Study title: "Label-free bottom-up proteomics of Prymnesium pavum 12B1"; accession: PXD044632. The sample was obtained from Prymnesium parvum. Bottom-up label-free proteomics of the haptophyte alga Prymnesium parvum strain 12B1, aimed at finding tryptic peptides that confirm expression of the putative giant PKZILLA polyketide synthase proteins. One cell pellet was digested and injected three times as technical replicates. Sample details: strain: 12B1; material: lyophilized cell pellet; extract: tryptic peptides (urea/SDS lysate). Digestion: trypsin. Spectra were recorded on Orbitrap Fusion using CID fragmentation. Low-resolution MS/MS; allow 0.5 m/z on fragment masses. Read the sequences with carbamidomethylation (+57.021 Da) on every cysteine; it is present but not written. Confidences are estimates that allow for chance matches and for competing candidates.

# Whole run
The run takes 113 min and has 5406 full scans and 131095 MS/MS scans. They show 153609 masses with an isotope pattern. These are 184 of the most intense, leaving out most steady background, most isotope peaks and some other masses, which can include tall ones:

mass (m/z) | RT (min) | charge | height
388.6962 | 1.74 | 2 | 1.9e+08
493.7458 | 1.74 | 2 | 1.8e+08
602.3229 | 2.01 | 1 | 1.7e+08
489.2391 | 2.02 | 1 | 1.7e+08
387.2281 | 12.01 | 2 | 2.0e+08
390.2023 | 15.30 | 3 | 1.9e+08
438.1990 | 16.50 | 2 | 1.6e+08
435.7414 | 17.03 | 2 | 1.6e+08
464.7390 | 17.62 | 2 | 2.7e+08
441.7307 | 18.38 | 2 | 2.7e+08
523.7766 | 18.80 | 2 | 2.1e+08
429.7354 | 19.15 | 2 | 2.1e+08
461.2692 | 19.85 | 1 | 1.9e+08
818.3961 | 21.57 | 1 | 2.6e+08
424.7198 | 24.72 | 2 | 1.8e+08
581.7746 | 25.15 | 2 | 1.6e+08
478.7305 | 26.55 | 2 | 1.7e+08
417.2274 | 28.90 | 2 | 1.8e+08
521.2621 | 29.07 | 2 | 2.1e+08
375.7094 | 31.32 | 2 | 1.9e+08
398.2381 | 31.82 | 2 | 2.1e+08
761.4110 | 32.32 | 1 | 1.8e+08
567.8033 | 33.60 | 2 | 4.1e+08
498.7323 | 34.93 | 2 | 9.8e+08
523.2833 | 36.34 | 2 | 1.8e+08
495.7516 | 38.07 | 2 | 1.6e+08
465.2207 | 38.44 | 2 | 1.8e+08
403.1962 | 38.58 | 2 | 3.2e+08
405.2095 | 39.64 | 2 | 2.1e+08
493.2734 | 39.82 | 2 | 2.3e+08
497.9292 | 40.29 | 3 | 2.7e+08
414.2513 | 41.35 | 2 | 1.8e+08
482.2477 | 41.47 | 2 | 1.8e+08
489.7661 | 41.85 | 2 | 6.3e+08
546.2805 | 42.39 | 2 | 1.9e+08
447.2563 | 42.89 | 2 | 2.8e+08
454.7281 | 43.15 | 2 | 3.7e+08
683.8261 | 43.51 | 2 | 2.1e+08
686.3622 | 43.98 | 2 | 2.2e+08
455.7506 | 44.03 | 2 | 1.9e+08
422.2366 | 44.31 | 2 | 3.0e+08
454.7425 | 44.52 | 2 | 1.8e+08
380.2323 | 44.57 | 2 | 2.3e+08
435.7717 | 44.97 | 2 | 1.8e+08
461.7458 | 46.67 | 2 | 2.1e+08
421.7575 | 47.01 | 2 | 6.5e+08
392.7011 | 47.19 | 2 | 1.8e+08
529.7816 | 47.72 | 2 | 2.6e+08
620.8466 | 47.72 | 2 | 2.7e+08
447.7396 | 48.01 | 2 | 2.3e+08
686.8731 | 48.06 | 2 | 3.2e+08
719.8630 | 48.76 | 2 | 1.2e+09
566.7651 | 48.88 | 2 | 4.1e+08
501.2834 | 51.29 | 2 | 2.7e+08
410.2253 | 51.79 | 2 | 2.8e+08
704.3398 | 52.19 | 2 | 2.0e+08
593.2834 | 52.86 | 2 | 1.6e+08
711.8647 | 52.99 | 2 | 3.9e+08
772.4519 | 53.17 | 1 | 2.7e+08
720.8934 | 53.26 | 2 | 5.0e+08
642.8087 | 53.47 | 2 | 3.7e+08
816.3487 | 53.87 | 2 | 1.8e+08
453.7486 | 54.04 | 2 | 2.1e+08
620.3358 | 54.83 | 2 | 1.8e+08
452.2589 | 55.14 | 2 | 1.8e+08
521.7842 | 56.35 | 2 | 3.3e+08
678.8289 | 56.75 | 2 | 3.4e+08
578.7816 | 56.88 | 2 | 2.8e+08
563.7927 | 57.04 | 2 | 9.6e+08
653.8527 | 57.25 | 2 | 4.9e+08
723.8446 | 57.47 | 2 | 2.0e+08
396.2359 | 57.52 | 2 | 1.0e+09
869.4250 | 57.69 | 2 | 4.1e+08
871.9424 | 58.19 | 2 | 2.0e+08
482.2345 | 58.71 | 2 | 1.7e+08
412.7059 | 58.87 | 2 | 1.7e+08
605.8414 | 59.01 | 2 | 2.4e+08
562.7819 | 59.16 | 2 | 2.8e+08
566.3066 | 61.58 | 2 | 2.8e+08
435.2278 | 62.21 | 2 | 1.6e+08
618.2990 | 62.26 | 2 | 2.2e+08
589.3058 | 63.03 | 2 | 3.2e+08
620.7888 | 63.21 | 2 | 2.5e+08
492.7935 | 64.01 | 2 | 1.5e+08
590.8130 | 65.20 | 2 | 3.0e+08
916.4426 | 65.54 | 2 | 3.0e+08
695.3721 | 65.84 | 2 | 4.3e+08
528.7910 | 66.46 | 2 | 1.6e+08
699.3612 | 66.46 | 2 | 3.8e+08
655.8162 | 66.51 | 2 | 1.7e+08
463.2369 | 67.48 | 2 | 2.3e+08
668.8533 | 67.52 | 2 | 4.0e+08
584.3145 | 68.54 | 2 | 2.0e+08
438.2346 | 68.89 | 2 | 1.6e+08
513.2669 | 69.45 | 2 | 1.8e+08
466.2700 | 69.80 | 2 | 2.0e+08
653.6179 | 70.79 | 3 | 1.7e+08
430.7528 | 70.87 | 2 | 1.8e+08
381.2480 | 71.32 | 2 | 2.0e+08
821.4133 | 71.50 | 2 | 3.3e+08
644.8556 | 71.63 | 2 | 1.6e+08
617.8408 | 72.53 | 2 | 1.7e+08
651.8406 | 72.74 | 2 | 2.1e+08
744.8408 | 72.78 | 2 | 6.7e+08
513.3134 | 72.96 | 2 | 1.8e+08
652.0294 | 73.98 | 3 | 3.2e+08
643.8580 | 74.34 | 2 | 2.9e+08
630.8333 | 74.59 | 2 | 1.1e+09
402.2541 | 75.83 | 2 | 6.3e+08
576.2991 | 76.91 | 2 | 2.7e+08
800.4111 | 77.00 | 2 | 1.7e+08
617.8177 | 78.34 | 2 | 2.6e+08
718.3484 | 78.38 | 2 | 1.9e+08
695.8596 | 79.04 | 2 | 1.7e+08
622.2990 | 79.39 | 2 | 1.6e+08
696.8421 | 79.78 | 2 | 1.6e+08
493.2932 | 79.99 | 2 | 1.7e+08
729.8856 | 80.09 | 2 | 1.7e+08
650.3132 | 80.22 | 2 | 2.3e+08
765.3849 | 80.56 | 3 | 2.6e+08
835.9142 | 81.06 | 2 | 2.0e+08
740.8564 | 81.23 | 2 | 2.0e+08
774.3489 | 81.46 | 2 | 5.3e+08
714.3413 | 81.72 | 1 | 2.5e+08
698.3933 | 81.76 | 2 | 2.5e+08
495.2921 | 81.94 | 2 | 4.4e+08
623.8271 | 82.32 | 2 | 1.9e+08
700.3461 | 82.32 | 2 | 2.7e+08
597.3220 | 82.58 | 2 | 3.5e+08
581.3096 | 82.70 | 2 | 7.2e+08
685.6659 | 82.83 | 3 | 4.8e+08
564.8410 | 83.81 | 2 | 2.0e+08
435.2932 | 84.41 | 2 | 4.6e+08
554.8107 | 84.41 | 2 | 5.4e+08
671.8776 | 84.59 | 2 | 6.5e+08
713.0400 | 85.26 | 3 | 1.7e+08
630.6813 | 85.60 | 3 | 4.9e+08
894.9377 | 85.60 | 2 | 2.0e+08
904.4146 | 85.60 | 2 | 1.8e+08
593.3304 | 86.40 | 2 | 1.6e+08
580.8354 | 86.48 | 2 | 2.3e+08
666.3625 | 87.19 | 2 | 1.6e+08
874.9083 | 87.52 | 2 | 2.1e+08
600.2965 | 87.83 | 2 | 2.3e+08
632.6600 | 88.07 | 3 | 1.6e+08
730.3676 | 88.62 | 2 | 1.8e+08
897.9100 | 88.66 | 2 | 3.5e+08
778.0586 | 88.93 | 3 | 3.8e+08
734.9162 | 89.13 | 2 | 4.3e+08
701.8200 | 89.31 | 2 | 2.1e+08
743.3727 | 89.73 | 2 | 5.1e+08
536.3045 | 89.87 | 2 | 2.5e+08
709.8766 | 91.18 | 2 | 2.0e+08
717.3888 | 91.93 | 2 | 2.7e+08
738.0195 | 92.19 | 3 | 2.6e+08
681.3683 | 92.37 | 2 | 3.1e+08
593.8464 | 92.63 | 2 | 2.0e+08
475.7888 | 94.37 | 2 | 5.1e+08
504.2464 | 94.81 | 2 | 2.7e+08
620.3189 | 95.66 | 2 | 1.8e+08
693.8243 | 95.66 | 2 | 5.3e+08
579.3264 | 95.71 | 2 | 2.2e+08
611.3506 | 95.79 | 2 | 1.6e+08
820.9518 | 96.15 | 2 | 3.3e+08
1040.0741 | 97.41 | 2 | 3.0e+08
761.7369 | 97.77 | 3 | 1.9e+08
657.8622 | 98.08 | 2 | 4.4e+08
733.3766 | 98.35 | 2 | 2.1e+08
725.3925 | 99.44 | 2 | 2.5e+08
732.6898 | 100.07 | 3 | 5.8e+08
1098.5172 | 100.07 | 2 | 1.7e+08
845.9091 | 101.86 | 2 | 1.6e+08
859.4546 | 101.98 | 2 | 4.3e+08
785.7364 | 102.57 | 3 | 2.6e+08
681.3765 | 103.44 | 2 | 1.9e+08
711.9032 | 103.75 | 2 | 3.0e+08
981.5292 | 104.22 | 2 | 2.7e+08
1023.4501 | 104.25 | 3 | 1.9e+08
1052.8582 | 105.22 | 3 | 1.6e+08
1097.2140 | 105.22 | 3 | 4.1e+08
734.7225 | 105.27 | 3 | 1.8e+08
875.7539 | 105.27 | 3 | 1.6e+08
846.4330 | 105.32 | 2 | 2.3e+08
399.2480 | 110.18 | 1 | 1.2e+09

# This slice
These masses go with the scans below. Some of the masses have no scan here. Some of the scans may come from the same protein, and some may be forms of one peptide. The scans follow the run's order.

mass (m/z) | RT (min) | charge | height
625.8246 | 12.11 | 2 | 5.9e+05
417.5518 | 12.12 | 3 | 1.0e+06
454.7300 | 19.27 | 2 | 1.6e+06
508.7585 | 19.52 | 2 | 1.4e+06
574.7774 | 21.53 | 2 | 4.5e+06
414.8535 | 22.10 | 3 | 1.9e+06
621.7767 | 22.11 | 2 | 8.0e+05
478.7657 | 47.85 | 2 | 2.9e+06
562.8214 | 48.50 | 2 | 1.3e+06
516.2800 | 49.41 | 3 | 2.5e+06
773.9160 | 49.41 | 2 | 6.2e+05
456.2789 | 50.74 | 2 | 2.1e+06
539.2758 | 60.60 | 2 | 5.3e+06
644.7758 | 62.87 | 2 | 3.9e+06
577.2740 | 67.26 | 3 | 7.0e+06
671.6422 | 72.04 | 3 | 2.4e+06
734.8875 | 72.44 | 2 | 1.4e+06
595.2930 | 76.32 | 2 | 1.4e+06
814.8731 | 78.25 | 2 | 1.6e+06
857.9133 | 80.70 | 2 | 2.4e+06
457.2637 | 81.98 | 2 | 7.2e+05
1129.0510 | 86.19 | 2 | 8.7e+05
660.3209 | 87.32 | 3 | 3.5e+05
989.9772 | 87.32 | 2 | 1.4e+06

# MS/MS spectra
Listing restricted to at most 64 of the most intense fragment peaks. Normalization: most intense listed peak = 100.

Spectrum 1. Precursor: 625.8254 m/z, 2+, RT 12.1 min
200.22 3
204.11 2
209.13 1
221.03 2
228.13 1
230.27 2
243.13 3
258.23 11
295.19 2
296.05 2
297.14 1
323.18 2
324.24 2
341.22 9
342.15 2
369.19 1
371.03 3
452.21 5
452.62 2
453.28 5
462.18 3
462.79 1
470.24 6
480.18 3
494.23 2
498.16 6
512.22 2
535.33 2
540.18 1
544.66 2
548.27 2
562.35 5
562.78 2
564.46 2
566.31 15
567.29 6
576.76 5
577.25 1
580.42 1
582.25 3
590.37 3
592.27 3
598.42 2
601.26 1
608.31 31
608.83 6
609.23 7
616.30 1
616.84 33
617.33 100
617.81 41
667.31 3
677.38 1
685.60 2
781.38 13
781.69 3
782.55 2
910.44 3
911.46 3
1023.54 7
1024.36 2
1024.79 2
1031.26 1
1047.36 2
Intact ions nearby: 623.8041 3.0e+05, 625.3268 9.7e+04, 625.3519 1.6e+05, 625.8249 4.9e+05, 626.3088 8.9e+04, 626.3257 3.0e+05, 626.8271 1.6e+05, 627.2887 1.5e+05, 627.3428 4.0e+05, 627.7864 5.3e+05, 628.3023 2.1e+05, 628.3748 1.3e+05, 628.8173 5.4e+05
ID: QVLESQPQHGK 0.99
Matched peaks:
200.22 a2+
204.11 y2+
341.22 y3+ or b3+
470.24 b4+
512.22 y9++
566.31 y5+
567.29 y5+ 13C
616.84 parent-H2O++
617.81 parent-NH3++
667.31 b6-H2O+
781.38 y7+
1023.54 y9+
1024.36 y9+ 13C

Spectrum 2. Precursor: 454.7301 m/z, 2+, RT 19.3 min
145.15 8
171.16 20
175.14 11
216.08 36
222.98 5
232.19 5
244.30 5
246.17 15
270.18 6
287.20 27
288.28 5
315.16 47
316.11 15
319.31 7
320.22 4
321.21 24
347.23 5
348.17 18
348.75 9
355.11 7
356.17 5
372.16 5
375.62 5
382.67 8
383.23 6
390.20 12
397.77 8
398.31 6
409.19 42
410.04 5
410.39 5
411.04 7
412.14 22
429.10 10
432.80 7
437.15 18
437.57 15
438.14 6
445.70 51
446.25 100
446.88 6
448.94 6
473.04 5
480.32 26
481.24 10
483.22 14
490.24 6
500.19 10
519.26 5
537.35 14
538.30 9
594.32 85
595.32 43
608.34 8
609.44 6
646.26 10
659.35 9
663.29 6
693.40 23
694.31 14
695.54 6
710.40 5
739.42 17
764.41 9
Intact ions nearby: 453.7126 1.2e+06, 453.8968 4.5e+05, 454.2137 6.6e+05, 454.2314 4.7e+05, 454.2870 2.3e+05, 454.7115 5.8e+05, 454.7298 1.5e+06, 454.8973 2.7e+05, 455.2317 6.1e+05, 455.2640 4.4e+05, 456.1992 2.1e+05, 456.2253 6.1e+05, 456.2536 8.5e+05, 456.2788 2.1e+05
ID: SGAVNAYAR 0.99
Matched peaks:
145.15 b2+
175.14 y1+
216.08 b3+
246.17 y2+
287.20 a4+
315.16 b4+
347.23 y6++
409.19 y3+
410.04 y3+ 13C
412.14 b5-NH3+
429.10 b5+
445.70 parent-H2O++
480.32 y4+
481.24 y4+ 13C
483.22 b6-NH3+
500.19 b6+
594.32 y5+
595.32 y5+ 13C
646.26 b7-NH3+
663.29 b7+
693.40 y6+
764.41 y7+

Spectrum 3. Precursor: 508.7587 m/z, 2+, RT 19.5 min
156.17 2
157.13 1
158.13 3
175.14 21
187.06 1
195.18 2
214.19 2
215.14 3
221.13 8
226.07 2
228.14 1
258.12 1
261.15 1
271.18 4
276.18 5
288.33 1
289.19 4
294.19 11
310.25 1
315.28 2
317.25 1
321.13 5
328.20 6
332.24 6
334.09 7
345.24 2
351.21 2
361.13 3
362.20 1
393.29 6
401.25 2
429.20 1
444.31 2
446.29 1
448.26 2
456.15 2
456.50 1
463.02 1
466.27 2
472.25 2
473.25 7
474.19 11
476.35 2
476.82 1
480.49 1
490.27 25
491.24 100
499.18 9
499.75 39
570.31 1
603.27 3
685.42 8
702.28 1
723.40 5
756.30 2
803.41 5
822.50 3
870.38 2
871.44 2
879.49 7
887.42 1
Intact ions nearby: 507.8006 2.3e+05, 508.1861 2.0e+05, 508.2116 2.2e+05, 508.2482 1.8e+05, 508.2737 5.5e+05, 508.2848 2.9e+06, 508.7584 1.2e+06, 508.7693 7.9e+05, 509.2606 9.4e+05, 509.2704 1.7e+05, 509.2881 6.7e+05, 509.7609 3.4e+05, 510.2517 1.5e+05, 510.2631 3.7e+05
ID: HGVYLDANK 0.99
Matched peaks:
195.18 b2+
276.18 b3-H2O+
294.19 b3+
332.24 y3+
499.75 parent-H2O++
685.42 b6+
723.40 y6+
756.30 b7+
822.50 y7+
879.49 y8+

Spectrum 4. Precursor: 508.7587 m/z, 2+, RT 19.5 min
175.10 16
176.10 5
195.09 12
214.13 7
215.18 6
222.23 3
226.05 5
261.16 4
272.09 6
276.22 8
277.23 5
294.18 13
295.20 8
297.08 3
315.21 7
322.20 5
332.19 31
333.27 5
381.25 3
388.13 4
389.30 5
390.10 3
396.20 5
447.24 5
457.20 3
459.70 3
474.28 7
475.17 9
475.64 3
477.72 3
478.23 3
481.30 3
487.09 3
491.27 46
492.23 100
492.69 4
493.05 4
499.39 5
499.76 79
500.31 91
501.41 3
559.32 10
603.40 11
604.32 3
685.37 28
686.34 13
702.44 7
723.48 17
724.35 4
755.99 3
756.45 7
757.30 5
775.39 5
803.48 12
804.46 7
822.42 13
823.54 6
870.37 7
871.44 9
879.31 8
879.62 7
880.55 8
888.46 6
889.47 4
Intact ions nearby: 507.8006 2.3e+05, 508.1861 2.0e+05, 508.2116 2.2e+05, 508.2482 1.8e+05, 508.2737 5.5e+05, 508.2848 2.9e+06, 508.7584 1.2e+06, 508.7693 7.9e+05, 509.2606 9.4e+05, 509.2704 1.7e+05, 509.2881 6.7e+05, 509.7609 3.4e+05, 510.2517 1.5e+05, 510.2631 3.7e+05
The same precursor as scan 3 and at about the same time. Shared peaks include scan 3's b2+, b3+, b6+, b7+, y3+, y6+ and y7+.
ID: HGVYLDANK 0.99
Matched peaks:
195.09 b2+
261.16 y2+
276.22 b3-H2O+
294.18 b3+
315.21 y3-NH3+
332.19 y3+
447.24 y4+
457.20 b4+
499.76 parent-H2O++
685.37 b6+
686.34 b6+ 13C
723.48 y6+
724.35 y6+ 13C
756.45 b7+
822.42 y7+
823.54 y7+ 13C
870.37 b8+

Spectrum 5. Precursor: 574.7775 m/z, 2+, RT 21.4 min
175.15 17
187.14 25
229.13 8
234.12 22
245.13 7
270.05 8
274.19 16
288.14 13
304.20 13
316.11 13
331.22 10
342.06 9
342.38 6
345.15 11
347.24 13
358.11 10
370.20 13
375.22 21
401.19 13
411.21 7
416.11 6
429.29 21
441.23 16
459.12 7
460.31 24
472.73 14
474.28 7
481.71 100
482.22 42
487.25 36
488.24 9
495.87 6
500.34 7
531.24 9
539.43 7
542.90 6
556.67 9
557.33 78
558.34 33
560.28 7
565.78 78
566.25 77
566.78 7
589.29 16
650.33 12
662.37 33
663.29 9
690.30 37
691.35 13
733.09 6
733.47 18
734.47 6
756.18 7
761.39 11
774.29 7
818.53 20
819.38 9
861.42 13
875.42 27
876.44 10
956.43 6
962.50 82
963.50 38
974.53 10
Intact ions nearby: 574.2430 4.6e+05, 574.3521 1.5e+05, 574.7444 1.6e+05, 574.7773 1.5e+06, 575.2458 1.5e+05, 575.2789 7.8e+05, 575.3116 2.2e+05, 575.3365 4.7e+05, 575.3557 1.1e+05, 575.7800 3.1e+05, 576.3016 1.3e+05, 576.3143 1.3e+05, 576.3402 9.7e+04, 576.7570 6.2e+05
ID: SVSGGATDEAVR 0.99
Matched peaks:
175.15 y1+
187.14 b2+
274.19 b3+ or y2+
331.22 b4+
345.15 y3+
370.20 b5-H2O+
441.23 b6-H2O+
459.12 b6+
474.28 y4+
481.71 y10++
531.24 y11++
560.28 b7+
565.78 parent-H2O++
589.29 y5+
690.30 y6+
691.35 y6+ 13C
761.39 y7+
818.53 y8+
819.38 y8+ 13C
875.42 y9+ or b10+
956.43 b11-H2O+
962.50 y10+
963.50 y10+ 13C
974.53 b11+

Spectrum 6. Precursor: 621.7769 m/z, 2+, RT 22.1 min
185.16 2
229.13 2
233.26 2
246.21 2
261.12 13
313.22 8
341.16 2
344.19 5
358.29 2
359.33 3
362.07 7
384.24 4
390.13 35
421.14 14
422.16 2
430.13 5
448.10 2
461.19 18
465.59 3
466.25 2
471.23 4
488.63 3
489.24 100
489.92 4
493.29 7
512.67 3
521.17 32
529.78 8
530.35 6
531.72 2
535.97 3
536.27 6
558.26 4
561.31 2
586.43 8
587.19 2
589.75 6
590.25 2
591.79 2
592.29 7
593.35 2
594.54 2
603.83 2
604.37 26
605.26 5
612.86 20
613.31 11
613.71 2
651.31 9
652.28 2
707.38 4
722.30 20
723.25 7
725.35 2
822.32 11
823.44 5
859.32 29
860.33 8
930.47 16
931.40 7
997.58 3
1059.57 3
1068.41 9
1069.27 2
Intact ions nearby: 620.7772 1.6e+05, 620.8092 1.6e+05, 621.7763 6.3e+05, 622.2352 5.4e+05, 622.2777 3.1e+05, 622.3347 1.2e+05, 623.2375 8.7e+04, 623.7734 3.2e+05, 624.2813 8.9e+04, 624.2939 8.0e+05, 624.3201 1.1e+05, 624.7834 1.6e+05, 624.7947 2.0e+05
ID: ALQAHADDMDR 0.99
Matched peaks:
185.16 b2+
261.12 b5++
313.22 b3+
384.24 b4+
421.14 y3+
422.16 y3+ 13C
430.13 y7++
493.29 a5+
521.17 b5+
529.78 y9++
536.27 y4+
586.43 y10++
592.29 b6+
593.35 b6+ 13C
612.86 parent-H2O++
651.31 y5+
652.28 y5+ 13C
707.38 b7+
722.30 y6+
723.25 y6+ 13C
822.32 b8+
823.44 b8+ 13C
859.32 y7+
860.33 y7+ 13C
930.47 y8+
931.40 y8+ 13C
1068.41 b10+
1069.27 b10+ 13C

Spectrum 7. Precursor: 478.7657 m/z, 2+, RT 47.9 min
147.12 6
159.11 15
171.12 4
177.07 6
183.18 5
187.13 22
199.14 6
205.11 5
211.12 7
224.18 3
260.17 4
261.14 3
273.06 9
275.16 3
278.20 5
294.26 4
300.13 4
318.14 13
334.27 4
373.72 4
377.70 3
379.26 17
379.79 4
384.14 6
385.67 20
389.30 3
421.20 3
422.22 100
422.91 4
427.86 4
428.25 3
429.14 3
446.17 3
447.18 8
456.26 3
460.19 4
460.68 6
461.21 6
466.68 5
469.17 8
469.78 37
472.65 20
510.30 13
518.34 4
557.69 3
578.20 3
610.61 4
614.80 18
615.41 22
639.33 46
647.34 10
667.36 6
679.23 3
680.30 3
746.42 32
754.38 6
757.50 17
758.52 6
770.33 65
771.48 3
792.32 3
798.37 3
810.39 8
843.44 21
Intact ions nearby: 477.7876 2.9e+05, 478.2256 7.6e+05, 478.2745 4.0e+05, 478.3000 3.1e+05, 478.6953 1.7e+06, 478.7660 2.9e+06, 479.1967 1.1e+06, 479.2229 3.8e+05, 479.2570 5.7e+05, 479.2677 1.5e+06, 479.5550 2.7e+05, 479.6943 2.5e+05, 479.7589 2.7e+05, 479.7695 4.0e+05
ID: LPVEEIEK 0.95
Matched peaks:
147.12 y1+
183.18 a2+
211.12 b2+
389.30 y3+
421.20 b4-H2O+
422.22 y7++
469.78 parent-H2O++
518.34 y4+
647.34 y5+
746.42 y6+
792.32 b7-H2O+
810.39 b7+
843.44 y7+

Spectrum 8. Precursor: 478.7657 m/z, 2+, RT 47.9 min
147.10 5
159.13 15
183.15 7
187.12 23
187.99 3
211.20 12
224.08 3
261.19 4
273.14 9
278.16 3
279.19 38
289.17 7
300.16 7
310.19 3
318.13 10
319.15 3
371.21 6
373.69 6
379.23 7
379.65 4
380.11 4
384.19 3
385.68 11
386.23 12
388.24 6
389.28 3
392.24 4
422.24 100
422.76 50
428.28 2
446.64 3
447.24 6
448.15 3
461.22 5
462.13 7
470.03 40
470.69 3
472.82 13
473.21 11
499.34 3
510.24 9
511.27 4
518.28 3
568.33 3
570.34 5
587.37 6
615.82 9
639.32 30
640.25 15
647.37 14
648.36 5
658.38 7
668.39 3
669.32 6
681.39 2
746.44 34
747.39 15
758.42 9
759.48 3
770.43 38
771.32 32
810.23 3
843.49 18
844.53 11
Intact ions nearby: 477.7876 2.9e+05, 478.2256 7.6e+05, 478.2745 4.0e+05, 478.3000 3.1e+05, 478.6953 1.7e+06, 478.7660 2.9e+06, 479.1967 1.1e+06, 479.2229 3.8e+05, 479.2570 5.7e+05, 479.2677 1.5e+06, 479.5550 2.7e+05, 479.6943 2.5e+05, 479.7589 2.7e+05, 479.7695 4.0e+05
The same precursor as scan 7 and at about the same time. Shared peaks include scan 7's b2+, y1+, y4+, y5+, y6+, y7+ and y7++.
ID: LPVEEIEK 0.99
Matched peaks:
147.10 y1+
183.15 a2+
211.20 b2+
310.19 b3+
371.21 y3-H2O+
422.24 y7++
470.03 parent-H2O++
518.28 y4+
568.33 b5+
647.37 y5+
648.36 y5+ 13C
681.39 b6+
746.44 y6+
747.39 y6+ 13C
843.49 y7+
844.53 y7+ 13C

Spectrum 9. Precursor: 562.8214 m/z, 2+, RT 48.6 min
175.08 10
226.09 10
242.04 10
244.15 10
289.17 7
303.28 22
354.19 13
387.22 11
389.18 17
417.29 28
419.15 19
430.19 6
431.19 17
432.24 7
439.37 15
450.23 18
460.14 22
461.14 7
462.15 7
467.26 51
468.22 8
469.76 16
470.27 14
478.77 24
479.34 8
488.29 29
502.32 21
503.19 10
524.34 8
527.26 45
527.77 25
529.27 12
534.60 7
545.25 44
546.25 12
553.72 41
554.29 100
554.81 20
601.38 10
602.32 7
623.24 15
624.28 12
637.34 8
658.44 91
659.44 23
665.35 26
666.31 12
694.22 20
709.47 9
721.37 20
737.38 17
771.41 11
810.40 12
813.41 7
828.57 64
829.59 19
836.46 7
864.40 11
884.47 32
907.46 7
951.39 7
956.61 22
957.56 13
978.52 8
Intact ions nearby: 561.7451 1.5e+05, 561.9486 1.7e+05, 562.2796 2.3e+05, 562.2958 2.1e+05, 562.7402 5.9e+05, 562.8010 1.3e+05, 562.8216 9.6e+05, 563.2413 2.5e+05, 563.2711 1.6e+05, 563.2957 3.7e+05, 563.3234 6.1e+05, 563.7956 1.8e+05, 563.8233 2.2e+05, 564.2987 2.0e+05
ID: APQGLGLAGAAAK 0.99
Matched peaks:
289.17 y3+
354.19 b4+
417.29 y5+
439.37 a5+
450.23 b5-NH3+
467.26 b5+
468.22 b5+ 13C
488.29 y6+
524.34 b6+
527.26 y12++
554.29 parent-H2O++
601.38 y7+
637.34 b7+
658.44 y8+
659.44 y8+ 13C
771.41 y9+
828.57 y10+
829.59 y10+ 13C
836.46 b10+
907.46 b11+
956.61 y11+
957.56 y11+ 13C
978.52 b12+

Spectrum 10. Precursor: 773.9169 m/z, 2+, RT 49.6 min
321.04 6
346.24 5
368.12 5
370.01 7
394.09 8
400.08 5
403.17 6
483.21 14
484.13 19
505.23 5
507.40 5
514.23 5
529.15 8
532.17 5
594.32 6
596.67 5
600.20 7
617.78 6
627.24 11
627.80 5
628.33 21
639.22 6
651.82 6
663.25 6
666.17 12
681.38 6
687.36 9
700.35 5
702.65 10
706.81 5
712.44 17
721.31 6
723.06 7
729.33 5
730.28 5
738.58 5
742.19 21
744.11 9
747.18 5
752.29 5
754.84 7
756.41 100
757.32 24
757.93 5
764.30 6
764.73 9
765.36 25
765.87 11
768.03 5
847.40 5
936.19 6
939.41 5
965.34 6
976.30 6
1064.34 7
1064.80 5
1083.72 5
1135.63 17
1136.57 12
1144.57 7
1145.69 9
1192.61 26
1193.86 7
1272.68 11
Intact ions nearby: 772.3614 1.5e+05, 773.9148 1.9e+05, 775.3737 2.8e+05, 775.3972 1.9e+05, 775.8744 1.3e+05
ID: SGPIGPVNISAAHAQK 0.99
Matched peaks:
346.24 y3+
394.09 b5-H2O+
483.21 y4+
712.44 y7+
764.73 parent-H2O++
765.87 parent-NH3++
939.41 y9+
1135.63 y11+
1136.57 y11+ 13C
1192.61 y12+
1272.68 b14+

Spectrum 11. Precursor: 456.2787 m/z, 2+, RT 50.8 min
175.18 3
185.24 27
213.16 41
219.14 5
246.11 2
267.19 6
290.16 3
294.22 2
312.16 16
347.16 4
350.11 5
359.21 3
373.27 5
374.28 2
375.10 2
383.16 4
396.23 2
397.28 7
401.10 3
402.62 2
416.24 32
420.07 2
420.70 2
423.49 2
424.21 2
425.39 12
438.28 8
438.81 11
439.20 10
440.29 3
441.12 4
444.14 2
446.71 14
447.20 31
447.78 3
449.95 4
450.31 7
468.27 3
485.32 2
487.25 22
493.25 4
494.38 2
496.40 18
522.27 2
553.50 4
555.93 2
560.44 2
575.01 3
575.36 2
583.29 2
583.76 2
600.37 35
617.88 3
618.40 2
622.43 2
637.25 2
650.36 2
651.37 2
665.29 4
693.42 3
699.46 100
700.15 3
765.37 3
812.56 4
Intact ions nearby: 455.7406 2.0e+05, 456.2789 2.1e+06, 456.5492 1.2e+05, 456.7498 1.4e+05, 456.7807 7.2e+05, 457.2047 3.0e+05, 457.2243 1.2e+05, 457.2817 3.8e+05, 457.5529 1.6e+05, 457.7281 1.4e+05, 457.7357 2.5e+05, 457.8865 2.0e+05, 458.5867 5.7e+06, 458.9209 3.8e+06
ID: VLVLAGPDK 0.99
Matched peaks:
185.24 a2+
213.16 b2+
312.16 b3+
359.21 y3+
416.24 y4+
425.39 b4+
447.20 parent-H2O++
487.25 y5+
496.40 b5+
553.50 b6+
600.37 y6+
650.36 b7+
699.46 y7+
812.56 y8+

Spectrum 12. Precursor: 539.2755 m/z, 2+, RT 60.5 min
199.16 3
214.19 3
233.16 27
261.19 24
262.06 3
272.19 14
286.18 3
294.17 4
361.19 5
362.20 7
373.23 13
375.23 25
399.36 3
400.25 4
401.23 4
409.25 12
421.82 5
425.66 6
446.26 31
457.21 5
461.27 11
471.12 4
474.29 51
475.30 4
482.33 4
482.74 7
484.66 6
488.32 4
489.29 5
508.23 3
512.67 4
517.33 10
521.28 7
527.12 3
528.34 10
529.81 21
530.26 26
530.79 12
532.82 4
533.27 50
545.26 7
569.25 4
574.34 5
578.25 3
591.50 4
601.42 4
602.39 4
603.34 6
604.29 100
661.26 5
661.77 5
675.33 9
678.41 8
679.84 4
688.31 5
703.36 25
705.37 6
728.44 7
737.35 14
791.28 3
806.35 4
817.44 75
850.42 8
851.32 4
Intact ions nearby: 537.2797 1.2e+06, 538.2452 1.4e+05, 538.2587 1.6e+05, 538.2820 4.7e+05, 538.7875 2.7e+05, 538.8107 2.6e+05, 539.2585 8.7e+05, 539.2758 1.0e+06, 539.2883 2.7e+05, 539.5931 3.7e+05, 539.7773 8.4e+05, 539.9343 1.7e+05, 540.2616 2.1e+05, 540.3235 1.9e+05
ID: LFNVACTPR 0.99
Matched peaks:
233.16 a2+
261.19 b2+
272.19 y2+
373.23 y3+
375.23 b3+
409.25 y7++
446.26 a4+
457.21 b4-NH3+
474.29 b4+
475.30 b4+ 13C
517.33 a5+
528.34 b5-NH3+
530.26 parent-H2O++
533.27 y4+
545.26 b5+
604.29 y5+
688.31 b6-NH3+
703.36 y6+
705.37 b6+
806.35 b7+
817.44 y7+

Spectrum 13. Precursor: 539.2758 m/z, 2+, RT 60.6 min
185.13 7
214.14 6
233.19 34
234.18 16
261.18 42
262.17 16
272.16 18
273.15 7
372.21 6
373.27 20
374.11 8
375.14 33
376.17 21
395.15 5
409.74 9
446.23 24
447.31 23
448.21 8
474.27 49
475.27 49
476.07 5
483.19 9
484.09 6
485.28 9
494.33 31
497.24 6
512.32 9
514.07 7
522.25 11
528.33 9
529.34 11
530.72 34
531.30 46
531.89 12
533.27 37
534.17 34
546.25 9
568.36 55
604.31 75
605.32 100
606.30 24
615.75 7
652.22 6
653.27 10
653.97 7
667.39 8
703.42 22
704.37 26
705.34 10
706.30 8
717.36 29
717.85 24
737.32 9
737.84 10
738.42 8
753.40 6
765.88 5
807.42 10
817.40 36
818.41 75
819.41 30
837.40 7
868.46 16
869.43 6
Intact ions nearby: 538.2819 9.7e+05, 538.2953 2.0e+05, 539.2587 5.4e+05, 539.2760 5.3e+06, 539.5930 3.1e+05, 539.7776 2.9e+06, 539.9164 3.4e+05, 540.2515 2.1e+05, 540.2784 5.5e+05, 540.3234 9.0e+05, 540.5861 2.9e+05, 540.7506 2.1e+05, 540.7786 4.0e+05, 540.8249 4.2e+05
Same precursor as scan 12 and at about the same time. Recurring here: that scan's b3+, b4+, y2+, y3+, y4+, y5+, y6+ and y7+.
ID: LFNVACTPR 0.99
Matched peaks:
233.19 a2+
261.18 b2+
272.16 y2+
373.27 y3+
375.14 b3+
474.27 b4+
528.33 b5-NH3+
533.27 y4+
604.31 y5+
703.42 y6+
817.40 y7+

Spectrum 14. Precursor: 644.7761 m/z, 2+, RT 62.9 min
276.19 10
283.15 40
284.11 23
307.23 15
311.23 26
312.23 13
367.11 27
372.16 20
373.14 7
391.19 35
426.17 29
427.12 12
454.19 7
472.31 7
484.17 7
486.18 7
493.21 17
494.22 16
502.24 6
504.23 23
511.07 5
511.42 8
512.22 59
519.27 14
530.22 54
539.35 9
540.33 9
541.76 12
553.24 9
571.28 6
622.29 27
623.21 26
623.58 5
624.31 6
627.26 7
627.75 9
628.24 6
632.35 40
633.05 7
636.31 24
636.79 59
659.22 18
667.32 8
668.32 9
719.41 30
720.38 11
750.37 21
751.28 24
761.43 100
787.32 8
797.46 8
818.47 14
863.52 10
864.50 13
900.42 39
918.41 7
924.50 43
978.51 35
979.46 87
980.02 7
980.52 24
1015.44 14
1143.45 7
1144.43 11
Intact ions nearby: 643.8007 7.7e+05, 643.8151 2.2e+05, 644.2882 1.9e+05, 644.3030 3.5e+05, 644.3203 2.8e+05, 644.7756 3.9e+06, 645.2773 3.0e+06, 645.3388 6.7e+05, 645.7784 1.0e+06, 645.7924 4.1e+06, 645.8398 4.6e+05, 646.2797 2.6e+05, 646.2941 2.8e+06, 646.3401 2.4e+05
ID: YFDLQEGECK 0.99
Matched peaks:
283.15 a2+
307.23 y2+
311.23 b2+
426.17 b3+
493.21 y4+
511.42 a4+
539.35 b4+
622.29 y5+
667.32 b5+
750.37 y6+
863.52 y7+
978.51 y8+

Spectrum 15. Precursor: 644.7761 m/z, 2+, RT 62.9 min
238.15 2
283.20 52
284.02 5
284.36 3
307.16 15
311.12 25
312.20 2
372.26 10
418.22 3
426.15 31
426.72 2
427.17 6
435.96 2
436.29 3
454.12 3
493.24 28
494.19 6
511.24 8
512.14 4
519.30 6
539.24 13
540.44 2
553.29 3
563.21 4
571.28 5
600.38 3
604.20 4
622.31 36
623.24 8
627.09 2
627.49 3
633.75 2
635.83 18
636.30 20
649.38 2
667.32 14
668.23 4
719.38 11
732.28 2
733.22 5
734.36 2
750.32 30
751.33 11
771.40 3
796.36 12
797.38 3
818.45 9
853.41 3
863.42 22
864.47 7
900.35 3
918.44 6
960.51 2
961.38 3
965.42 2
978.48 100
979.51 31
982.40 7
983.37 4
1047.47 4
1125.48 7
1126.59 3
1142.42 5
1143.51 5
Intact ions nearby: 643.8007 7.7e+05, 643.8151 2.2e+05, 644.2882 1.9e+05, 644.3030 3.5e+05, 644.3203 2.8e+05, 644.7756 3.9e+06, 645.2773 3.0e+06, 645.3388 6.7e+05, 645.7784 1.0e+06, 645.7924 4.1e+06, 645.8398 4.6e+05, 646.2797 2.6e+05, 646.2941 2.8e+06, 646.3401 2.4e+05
The same precursor as scan 14 and at about the same time. The peaks in common include scan 14's b4+, b5+, y2+, y4+, y5+, y6+, y7+ and y8+.
ID: YFDLQEGECK 0.99
Matched peaks:
283.20 a2+
307.16 y2+
311.12 b2+
418.22 y3-H2O+
426.15 b3+
436.29 y3+
493.24 y4+
494.19 y4+ 13C
511.24 a4+
539.24 b4+
563.21 y9++
604.20 y5-H2O+
622.31 y5+
623.24 y5+ 13C
635.83 parent-H2O++
649.38 b5-H2O+
667.32 b5+
668.23 b5+ 13C
732.28 y6-H2O+
733.22 y6-NH3+
734.36 y6-NH3+ 13C
750.32 y6+
751.33 y6+ 13C
796.36 b6+
797.38 b6+ 13C
853.41 b7+
863.42 y7+
864.47 y7+ 13C
960.51 y8-H2O+
961.38 y8-NH3+
965.42 b8-NH3+
978.48 y8+
979.51 y8+ 13C
982.40 b8+
983.37 b8+ 13C
1142.42 b9+

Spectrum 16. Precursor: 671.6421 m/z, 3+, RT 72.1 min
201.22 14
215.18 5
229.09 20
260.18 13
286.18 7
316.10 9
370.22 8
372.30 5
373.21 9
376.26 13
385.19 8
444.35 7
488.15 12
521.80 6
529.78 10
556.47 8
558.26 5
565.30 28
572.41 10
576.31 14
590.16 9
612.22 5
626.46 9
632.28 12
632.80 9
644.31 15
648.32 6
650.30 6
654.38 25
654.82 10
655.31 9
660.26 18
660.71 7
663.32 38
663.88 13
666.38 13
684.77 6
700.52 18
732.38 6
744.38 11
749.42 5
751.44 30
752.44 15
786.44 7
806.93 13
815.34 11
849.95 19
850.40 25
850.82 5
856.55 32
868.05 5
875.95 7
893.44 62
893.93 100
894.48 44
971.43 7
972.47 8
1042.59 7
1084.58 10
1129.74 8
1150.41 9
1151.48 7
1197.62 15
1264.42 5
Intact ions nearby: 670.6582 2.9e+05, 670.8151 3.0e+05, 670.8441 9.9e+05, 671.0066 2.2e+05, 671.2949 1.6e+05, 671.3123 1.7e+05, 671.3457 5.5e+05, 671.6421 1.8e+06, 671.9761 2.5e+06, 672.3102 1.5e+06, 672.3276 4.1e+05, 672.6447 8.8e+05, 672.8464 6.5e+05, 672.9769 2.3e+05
ID: not identified

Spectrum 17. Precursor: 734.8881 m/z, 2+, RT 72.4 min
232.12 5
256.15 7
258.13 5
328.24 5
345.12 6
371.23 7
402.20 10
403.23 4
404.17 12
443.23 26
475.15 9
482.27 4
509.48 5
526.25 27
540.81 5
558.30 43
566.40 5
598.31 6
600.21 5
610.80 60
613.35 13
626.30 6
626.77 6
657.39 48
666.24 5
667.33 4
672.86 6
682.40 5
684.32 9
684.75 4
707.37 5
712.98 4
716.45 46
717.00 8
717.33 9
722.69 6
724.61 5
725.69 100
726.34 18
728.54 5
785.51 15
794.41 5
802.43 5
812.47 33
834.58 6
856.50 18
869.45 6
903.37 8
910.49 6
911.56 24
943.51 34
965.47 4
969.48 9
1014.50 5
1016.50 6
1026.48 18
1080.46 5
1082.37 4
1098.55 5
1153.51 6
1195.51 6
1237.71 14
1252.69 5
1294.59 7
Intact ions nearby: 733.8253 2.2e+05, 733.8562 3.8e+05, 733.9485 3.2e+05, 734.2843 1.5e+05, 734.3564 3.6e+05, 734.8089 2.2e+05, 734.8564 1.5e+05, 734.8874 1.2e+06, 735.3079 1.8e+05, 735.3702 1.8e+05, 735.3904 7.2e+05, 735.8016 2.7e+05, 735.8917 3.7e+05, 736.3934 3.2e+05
ID: VIESALQAVDPNGR 0.95
Matched peaks:
232.12 y2+
328.24 y3-H2O+
443.23 y4+
482.27 b5-H2O+
558.30 y5+
613.35 b6+
657.39 y6+
725.69 parent-H2O++
728.54 y7+
794.41 b8-H2O+
812.47 b8+
856.50 y8+
911.56 b9+
969.48 y9+
1026.48 b10+
1237.71 b12+
1294.59 b13+

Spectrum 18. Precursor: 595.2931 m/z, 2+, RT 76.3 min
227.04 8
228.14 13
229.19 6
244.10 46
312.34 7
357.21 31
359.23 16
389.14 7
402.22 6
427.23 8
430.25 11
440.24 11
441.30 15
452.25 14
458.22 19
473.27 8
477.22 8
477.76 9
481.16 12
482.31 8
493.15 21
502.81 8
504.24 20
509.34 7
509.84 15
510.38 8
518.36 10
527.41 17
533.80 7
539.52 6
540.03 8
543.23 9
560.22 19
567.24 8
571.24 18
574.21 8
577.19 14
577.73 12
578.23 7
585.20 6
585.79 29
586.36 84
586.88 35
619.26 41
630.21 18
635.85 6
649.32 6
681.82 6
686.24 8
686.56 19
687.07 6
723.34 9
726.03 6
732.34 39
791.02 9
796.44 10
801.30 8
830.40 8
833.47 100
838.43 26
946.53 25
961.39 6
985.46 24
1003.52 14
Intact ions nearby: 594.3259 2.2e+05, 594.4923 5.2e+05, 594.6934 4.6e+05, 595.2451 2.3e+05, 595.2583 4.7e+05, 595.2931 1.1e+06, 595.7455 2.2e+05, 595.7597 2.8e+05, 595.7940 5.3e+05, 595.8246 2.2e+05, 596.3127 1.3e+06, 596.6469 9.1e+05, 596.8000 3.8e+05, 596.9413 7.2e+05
ID: WGITLDDQNK 0.99
Matched peaks:
244.10 b2+
357.21 b3+
389.14 y3+
430.25 a4+
440.24 b4-H2O+
458.22 b4+
504.24 y4+
571.24 b5+
586.36 parent-H2O++
619.26 y5+
686.24 b6+
732.34 y6+
801.30 b7+
833.47 y7+
946.53 y8+
985.46 y9-H2O+
1003.52 y9+

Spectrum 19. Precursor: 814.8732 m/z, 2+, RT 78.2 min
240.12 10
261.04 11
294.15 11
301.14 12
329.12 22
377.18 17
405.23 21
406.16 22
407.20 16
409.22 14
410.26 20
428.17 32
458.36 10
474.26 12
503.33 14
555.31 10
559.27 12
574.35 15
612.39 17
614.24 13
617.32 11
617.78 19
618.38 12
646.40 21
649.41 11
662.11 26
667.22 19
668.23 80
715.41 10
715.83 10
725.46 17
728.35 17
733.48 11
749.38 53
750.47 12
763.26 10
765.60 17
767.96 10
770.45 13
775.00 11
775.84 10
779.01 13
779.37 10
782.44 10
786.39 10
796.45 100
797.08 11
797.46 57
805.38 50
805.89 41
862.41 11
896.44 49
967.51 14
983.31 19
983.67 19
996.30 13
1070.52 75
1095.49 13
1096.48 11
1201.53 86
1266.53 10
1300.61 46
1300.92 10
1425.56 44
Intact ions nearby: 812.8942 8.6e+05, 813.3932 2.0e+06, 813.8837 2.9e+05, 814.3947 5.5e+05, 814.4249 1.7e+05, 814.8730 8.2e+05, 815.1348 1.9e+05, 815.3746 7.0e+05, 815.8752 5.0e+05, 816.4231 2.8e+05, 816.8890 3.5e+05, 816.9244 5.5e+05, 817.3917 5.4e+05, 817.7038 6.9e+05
ID: SGAIVMSSFSDEDVGK 0.99
Matched peaks:
301.14 a4+
329.12 b4+
410.26 b5-H2O+
428.17 b5+
559.27 b6+
618.38 a7+
646.40 b7+
662.11 y6+
715.41 b8-H2O+
733.48 b8+
749.38 y7+
750.47 y7+ 13C
805.38 parent-H2O++
862.41 b9-H2O+
896.44 y8+
967.51 b10+
983.31 y9+
1070.52 y10+
1201.53 y11+
1300.61 y12+
1425.56 b14+

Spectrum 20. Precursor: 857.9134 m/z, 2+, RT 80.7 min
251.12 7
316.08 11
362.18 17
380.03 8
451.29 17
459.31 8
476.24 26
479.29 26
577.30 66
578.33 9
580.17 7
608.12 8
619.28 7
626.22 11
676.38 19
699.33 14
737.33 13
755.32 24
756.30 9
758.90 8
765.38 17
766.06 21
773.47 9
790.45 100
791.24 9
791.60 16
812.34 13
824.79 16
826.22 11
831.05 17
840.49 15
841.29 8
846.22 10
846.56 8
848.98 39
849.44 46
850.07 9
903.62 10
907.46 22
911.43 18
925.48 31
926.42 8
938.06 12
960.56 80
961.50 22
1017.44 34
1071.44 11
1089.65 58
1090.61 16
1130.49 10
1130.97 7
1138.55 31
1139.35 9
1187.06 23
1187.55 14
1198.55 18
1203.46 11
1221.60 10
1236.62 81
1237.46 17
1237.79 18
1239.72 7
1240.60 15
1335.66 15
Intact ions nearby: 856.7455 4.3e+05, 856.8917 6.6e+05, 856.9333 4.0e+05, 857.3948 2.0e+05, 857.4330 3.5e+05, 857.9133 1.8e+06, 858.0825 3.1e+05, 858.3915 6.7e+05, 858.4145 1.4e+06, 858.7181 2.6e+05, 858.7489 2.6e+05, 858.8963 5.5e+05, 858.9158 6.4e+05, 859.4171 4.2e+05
ID: YSEVFEGINVTNNTK 0.99
Matched peaks:
251.12 b2+
362.18 y3+ or b3-H2O+
380.03 b3+
451.29 a4+
459.31 y4-NH3+
476.24 y4+
479.29 b4+
577.30 y5+
578.33 y5+ 13C
619.28 y11++
626.22 b5+
676.38 y6+
737.33 b6-H2O+
755.32 b6+
756.30 b6+ 13C
790.45 y7+
812.34 b7+
848.98 parent-H2O++
903.62 y8+
907.46 b8-H2O+
925.48 b8+
926.42 b8+ 13C
960.56 y9+
961.50 y9+ 13C
1089.65 y10+
1090.61 y10+ 13C
1138.55 b10+
1221.60 b11-H2O+
1236.62 y11+
1237.46 y11+ 13C
1239.72 b11+
1335.66 y12+ or b12-H2O+

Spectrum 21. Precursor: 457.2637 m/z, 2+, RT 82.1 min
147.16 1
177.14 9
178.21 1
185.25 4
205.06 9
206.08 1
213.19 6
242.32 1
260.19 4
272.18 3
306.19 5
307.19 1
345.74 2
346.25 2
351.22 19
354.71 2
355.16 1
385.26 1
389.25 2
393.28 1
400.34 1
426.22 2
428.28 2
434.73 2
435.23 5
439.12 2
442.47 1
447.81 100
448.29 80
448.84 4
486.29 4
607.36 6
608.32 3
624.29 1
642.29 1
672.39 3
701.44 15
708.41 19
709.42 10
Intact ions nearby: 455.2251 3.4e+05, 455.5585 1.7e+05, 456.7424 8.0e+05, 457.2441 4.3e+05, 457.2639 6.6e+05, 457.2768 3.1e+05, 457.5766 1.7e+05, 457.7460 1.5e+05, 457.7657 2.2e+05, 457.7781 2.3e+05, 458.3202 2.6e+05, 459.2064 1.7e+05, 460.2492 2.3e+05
ID: AGLWTIPR 0.98
Matched peaks:
272.18 y2+
428.28 b4+
447.81 parent-H2O++
486.29 y4+
672.39 y5+

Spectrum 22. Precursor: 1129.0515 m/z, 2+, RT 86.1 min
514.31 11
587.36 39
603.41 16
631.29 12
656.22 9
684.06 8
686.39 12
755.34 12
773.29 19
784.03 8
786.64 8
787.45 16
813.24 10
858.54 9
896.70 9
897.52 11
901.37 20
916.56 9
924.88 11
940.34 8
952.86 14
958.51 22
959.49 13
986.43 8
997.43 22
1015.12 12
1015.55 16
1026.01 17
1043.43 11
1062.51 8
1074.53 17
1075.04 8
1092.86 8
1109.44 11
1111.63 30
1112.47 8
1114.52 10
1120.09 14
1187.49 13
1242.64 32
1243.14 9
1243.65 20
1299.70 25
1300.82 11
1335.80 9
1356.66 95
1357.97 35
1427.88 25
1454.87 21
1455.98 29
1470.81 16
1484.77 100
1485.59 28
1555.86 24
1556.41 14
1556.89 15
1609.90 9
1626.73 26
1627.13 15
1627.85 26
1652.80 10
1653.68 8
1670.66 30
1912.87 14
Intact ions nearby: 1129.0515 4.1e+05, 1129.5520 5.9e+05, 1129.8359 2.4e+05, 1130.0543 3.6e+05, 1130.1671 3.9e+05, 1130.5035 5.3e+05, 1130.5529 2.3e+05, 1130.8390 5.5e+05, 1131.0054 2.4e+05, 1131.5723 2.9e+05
ID: SGGADSGVAAGAGGPADTATVLEAVR 0.99
Matched peaks:
514.31 b7-H2O+
587.36 y5+
631.29 b8+
686.39 y6+
755.34 b10-H2O+
773.29 b10+
787.45 y7+
858.54 y8+
901.37 b12+
940.34 b13-H2O+
958.51 b13+
959.49 y9+
997.43 b14-H2O+
1015.55 b14+
1074.53 y10+
1120.09 parent-H2O++
1242.64 y12+
1299.70 y13+
1300.82 y13+ 13C
1356.66 y14+
1427.88 y15+
1484.77 y16+
1485.59 y16+ 13C
1555.86 y17+
1626.73 y18+
1652.80 b21-H2O+
1670.66 b21+
1912.87 b23+

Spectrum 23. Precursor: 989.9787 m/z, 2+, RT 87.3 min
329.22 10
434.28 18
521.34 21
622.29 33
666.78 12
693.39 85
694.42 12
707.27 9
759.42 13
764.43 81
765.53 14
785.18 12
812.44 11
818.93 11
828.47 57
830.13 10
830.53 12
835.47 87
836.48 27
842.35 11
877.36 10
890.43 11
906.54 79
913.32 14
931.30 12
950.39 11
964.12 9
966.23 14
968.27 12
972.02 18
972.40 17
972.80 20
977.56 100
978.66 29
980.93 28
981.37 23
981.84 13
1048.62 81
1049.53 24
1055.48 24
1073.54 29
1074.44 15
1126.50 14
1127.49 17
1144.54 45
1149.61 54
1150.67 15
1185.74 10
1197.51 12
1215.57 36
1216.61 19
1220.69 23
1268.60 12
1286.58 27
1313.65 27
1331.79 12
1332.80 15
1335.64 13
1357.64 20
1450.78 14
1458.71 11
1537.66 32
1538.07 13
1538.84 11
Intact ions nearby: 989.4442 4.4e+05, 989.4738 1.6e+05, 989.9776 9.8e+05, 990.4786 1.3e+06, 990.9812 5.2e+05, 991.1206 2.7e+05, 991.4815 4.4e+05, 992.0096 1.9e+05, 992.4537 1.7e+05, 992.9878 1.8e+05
ID: AQELSDDATAAAAAATSSISK 0.99
Matched peaks:
329.22 b3+ or y3-H2O+
434.28 y4+
521.34 y5+
622.29 y6+
693.39 y7+
694.42 y7+ 13C
759.42 b7+
764.43 y8+
765.53 y8+ 13C
812.44 b8-H2O+
835.47 y9+
836.48 y9+ 13C
890.43 y19++
906.54 y10+
913.32 b9-H2O+
931.30 b9+
977.56 y11+
978.66 y11+ 13C
980.93 parent-H2O++
1048.62 y12+
1049.53 y12+ 13C
1055.48 b11-H2O+
1073.54 b11+
1074.44 b11+ 13C
1126.50 b12-H2O+
1127.49 b12-NH3+
1144.54 b12+
1149.61 y13+
1150.67 y13+ 13C
1197.51 b13-H2O+
1215.57 b13+
1216.61 b13+ 13C
1220.69 y14+
1268.60 b14-H2O+
1286.58 b14+
1335.64 y15+
1357.64 b15+
1450.78 y16+
1458.71 b16+
1537.66 y17+

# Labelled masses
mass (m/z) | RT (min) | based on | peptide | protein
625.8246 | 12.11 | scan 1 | QVLESQPQHGK | Cysteinyl-tRNA ligase anticodon binding domain-containing protein (A0AB34IW13)
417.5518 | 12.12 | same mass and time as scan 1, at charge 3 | QVLESQPQHGK | Cysteinyl-tRNA ligase anticodon binding domain-containing protein (A0AB34IW13)
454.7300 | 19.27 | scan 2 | SGAVNAYAR | Uncharacterized protein (A0AB34JHY9)
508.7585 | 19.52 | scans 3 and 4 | HGVYLDANK | Cysteinyl-tRNA ligase anticodon binding domain-containing protein (A0AB34IW13)
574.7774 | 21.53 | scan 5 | SVSGGATDEAVR | Cysteinyl-tRNA ligase anticodon binding domain-containing protein (A0AB34IW13)
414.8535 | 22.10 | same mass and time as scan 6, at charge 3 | ALQAHADDMDR | Cysteinyl-tRNA ligase anticodon binding domain-containing protein (A0AB34IW13)
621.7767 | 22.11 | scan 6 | ALQAHADDMDR | Cysteinyl-tRNA ligase anticodon binding domain-containing protein (A0AB34IW13)
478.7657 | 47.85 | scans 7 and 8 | LPVEEIEK | Cysteinyl-tRNA ligase anticodon binding domain-containing protein (A0AB34IW13)
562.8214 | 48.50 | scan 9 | APQGLGLAGAAAK | Uncharacterized protein (A0AB34JHY9)
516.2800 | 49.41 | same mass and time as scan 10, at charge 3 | SGPIGPVNISAAHAQK | Cysteinyl-tRNA ligase anticodon binding domain-containing protein (A0AB34IW13)
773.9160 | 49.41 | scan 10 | SGPIGPVNISAAHAQK | Cysteinyl-tRNA ligase anticodon binding domain-containing protein (A0AB34IW13)
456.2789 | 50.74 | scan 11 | VLVLAGPDK | Uncharacterized protein (A0AB34JHY9)
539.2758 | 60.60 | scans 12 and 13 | LFNVACTPR | peptidylprolyl isomerase (A0AB34IHN5)
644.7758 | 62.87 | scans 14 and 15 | YFDLQEGECK | peptidylprolyl isomerase (A0AB34IHN5)
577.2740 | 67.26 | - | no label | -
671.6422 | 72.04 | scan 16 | no label | -
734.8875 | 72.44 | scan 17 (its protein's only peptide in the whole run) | VIESALQAVDPNGR | Arginase (A0AB34IHE9) (rests on one peptide)
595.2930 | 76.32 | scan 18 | WGITLDDQNK | Cysteinyl-tRNA ligase anticodon binding domain-containing protein (A0AB34IW13)
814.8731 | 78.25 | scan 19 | SGAIVMSSFSDEDVGK | Cysteinyl-tRNA ligase anticodon binding domain-containing protein (A0AB34IW13)
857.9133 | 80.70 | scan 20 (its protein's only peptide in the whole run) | YSEVFEGINVTNNTK | non-specific serine/threonine protein kinase (A0AB34ISJ3) (rests on one peptide)
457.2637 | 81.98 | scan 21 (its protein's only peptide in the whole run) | AGLWTIPR | Glycosyltransferase family 92 protein (A0AB34KBH3) (rests on one peptide)
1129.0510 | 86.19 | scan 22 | SGGADSGVAAGAGGPADTATVLEAVR | Cysteinyl-tRNA ligase anticodon binding domain-containing protein (A0AB34IW13)
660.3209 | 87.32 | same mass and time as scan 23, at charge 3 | AQELSDDATAAAAAATSSISK | Uncharacterized protein (A0AB34JHY9)
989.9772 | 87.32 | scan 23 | AQELSDDATAAAAAATSSISK | Uncharacterized protein (A0AB34JHY9)

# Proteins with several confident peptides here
- Scans 1, 3, 4, 5, 6, 7, 8, 10, 18, 19 and 22: 9 peptides of Cysteinyl-tRNA ligase anticodon binding domain-containing protein (AB1Y20_007417, A0AB34IW13). These scans cover residues 14-39, 418-428, 588-599, 627-636, 721-736, 745-752, 779-787, 795-810 and 933-943 of its 961 residues.
- Scans 2, 9, 11 and 23: 4 peptides of Uncharacterized protein (AB1Y20_022144, A0AB34JHY9). These scans cover residues 113-133, 229-237, 267-279 and 350-358 of its 399 residues.
- Scans 12, 13, 14 and 15: 2 peptides of peptidylprolyl isomerase (AB1Y20_013863, A0AB34IHN5). These scans cover residues 63-81 of its 185 residues.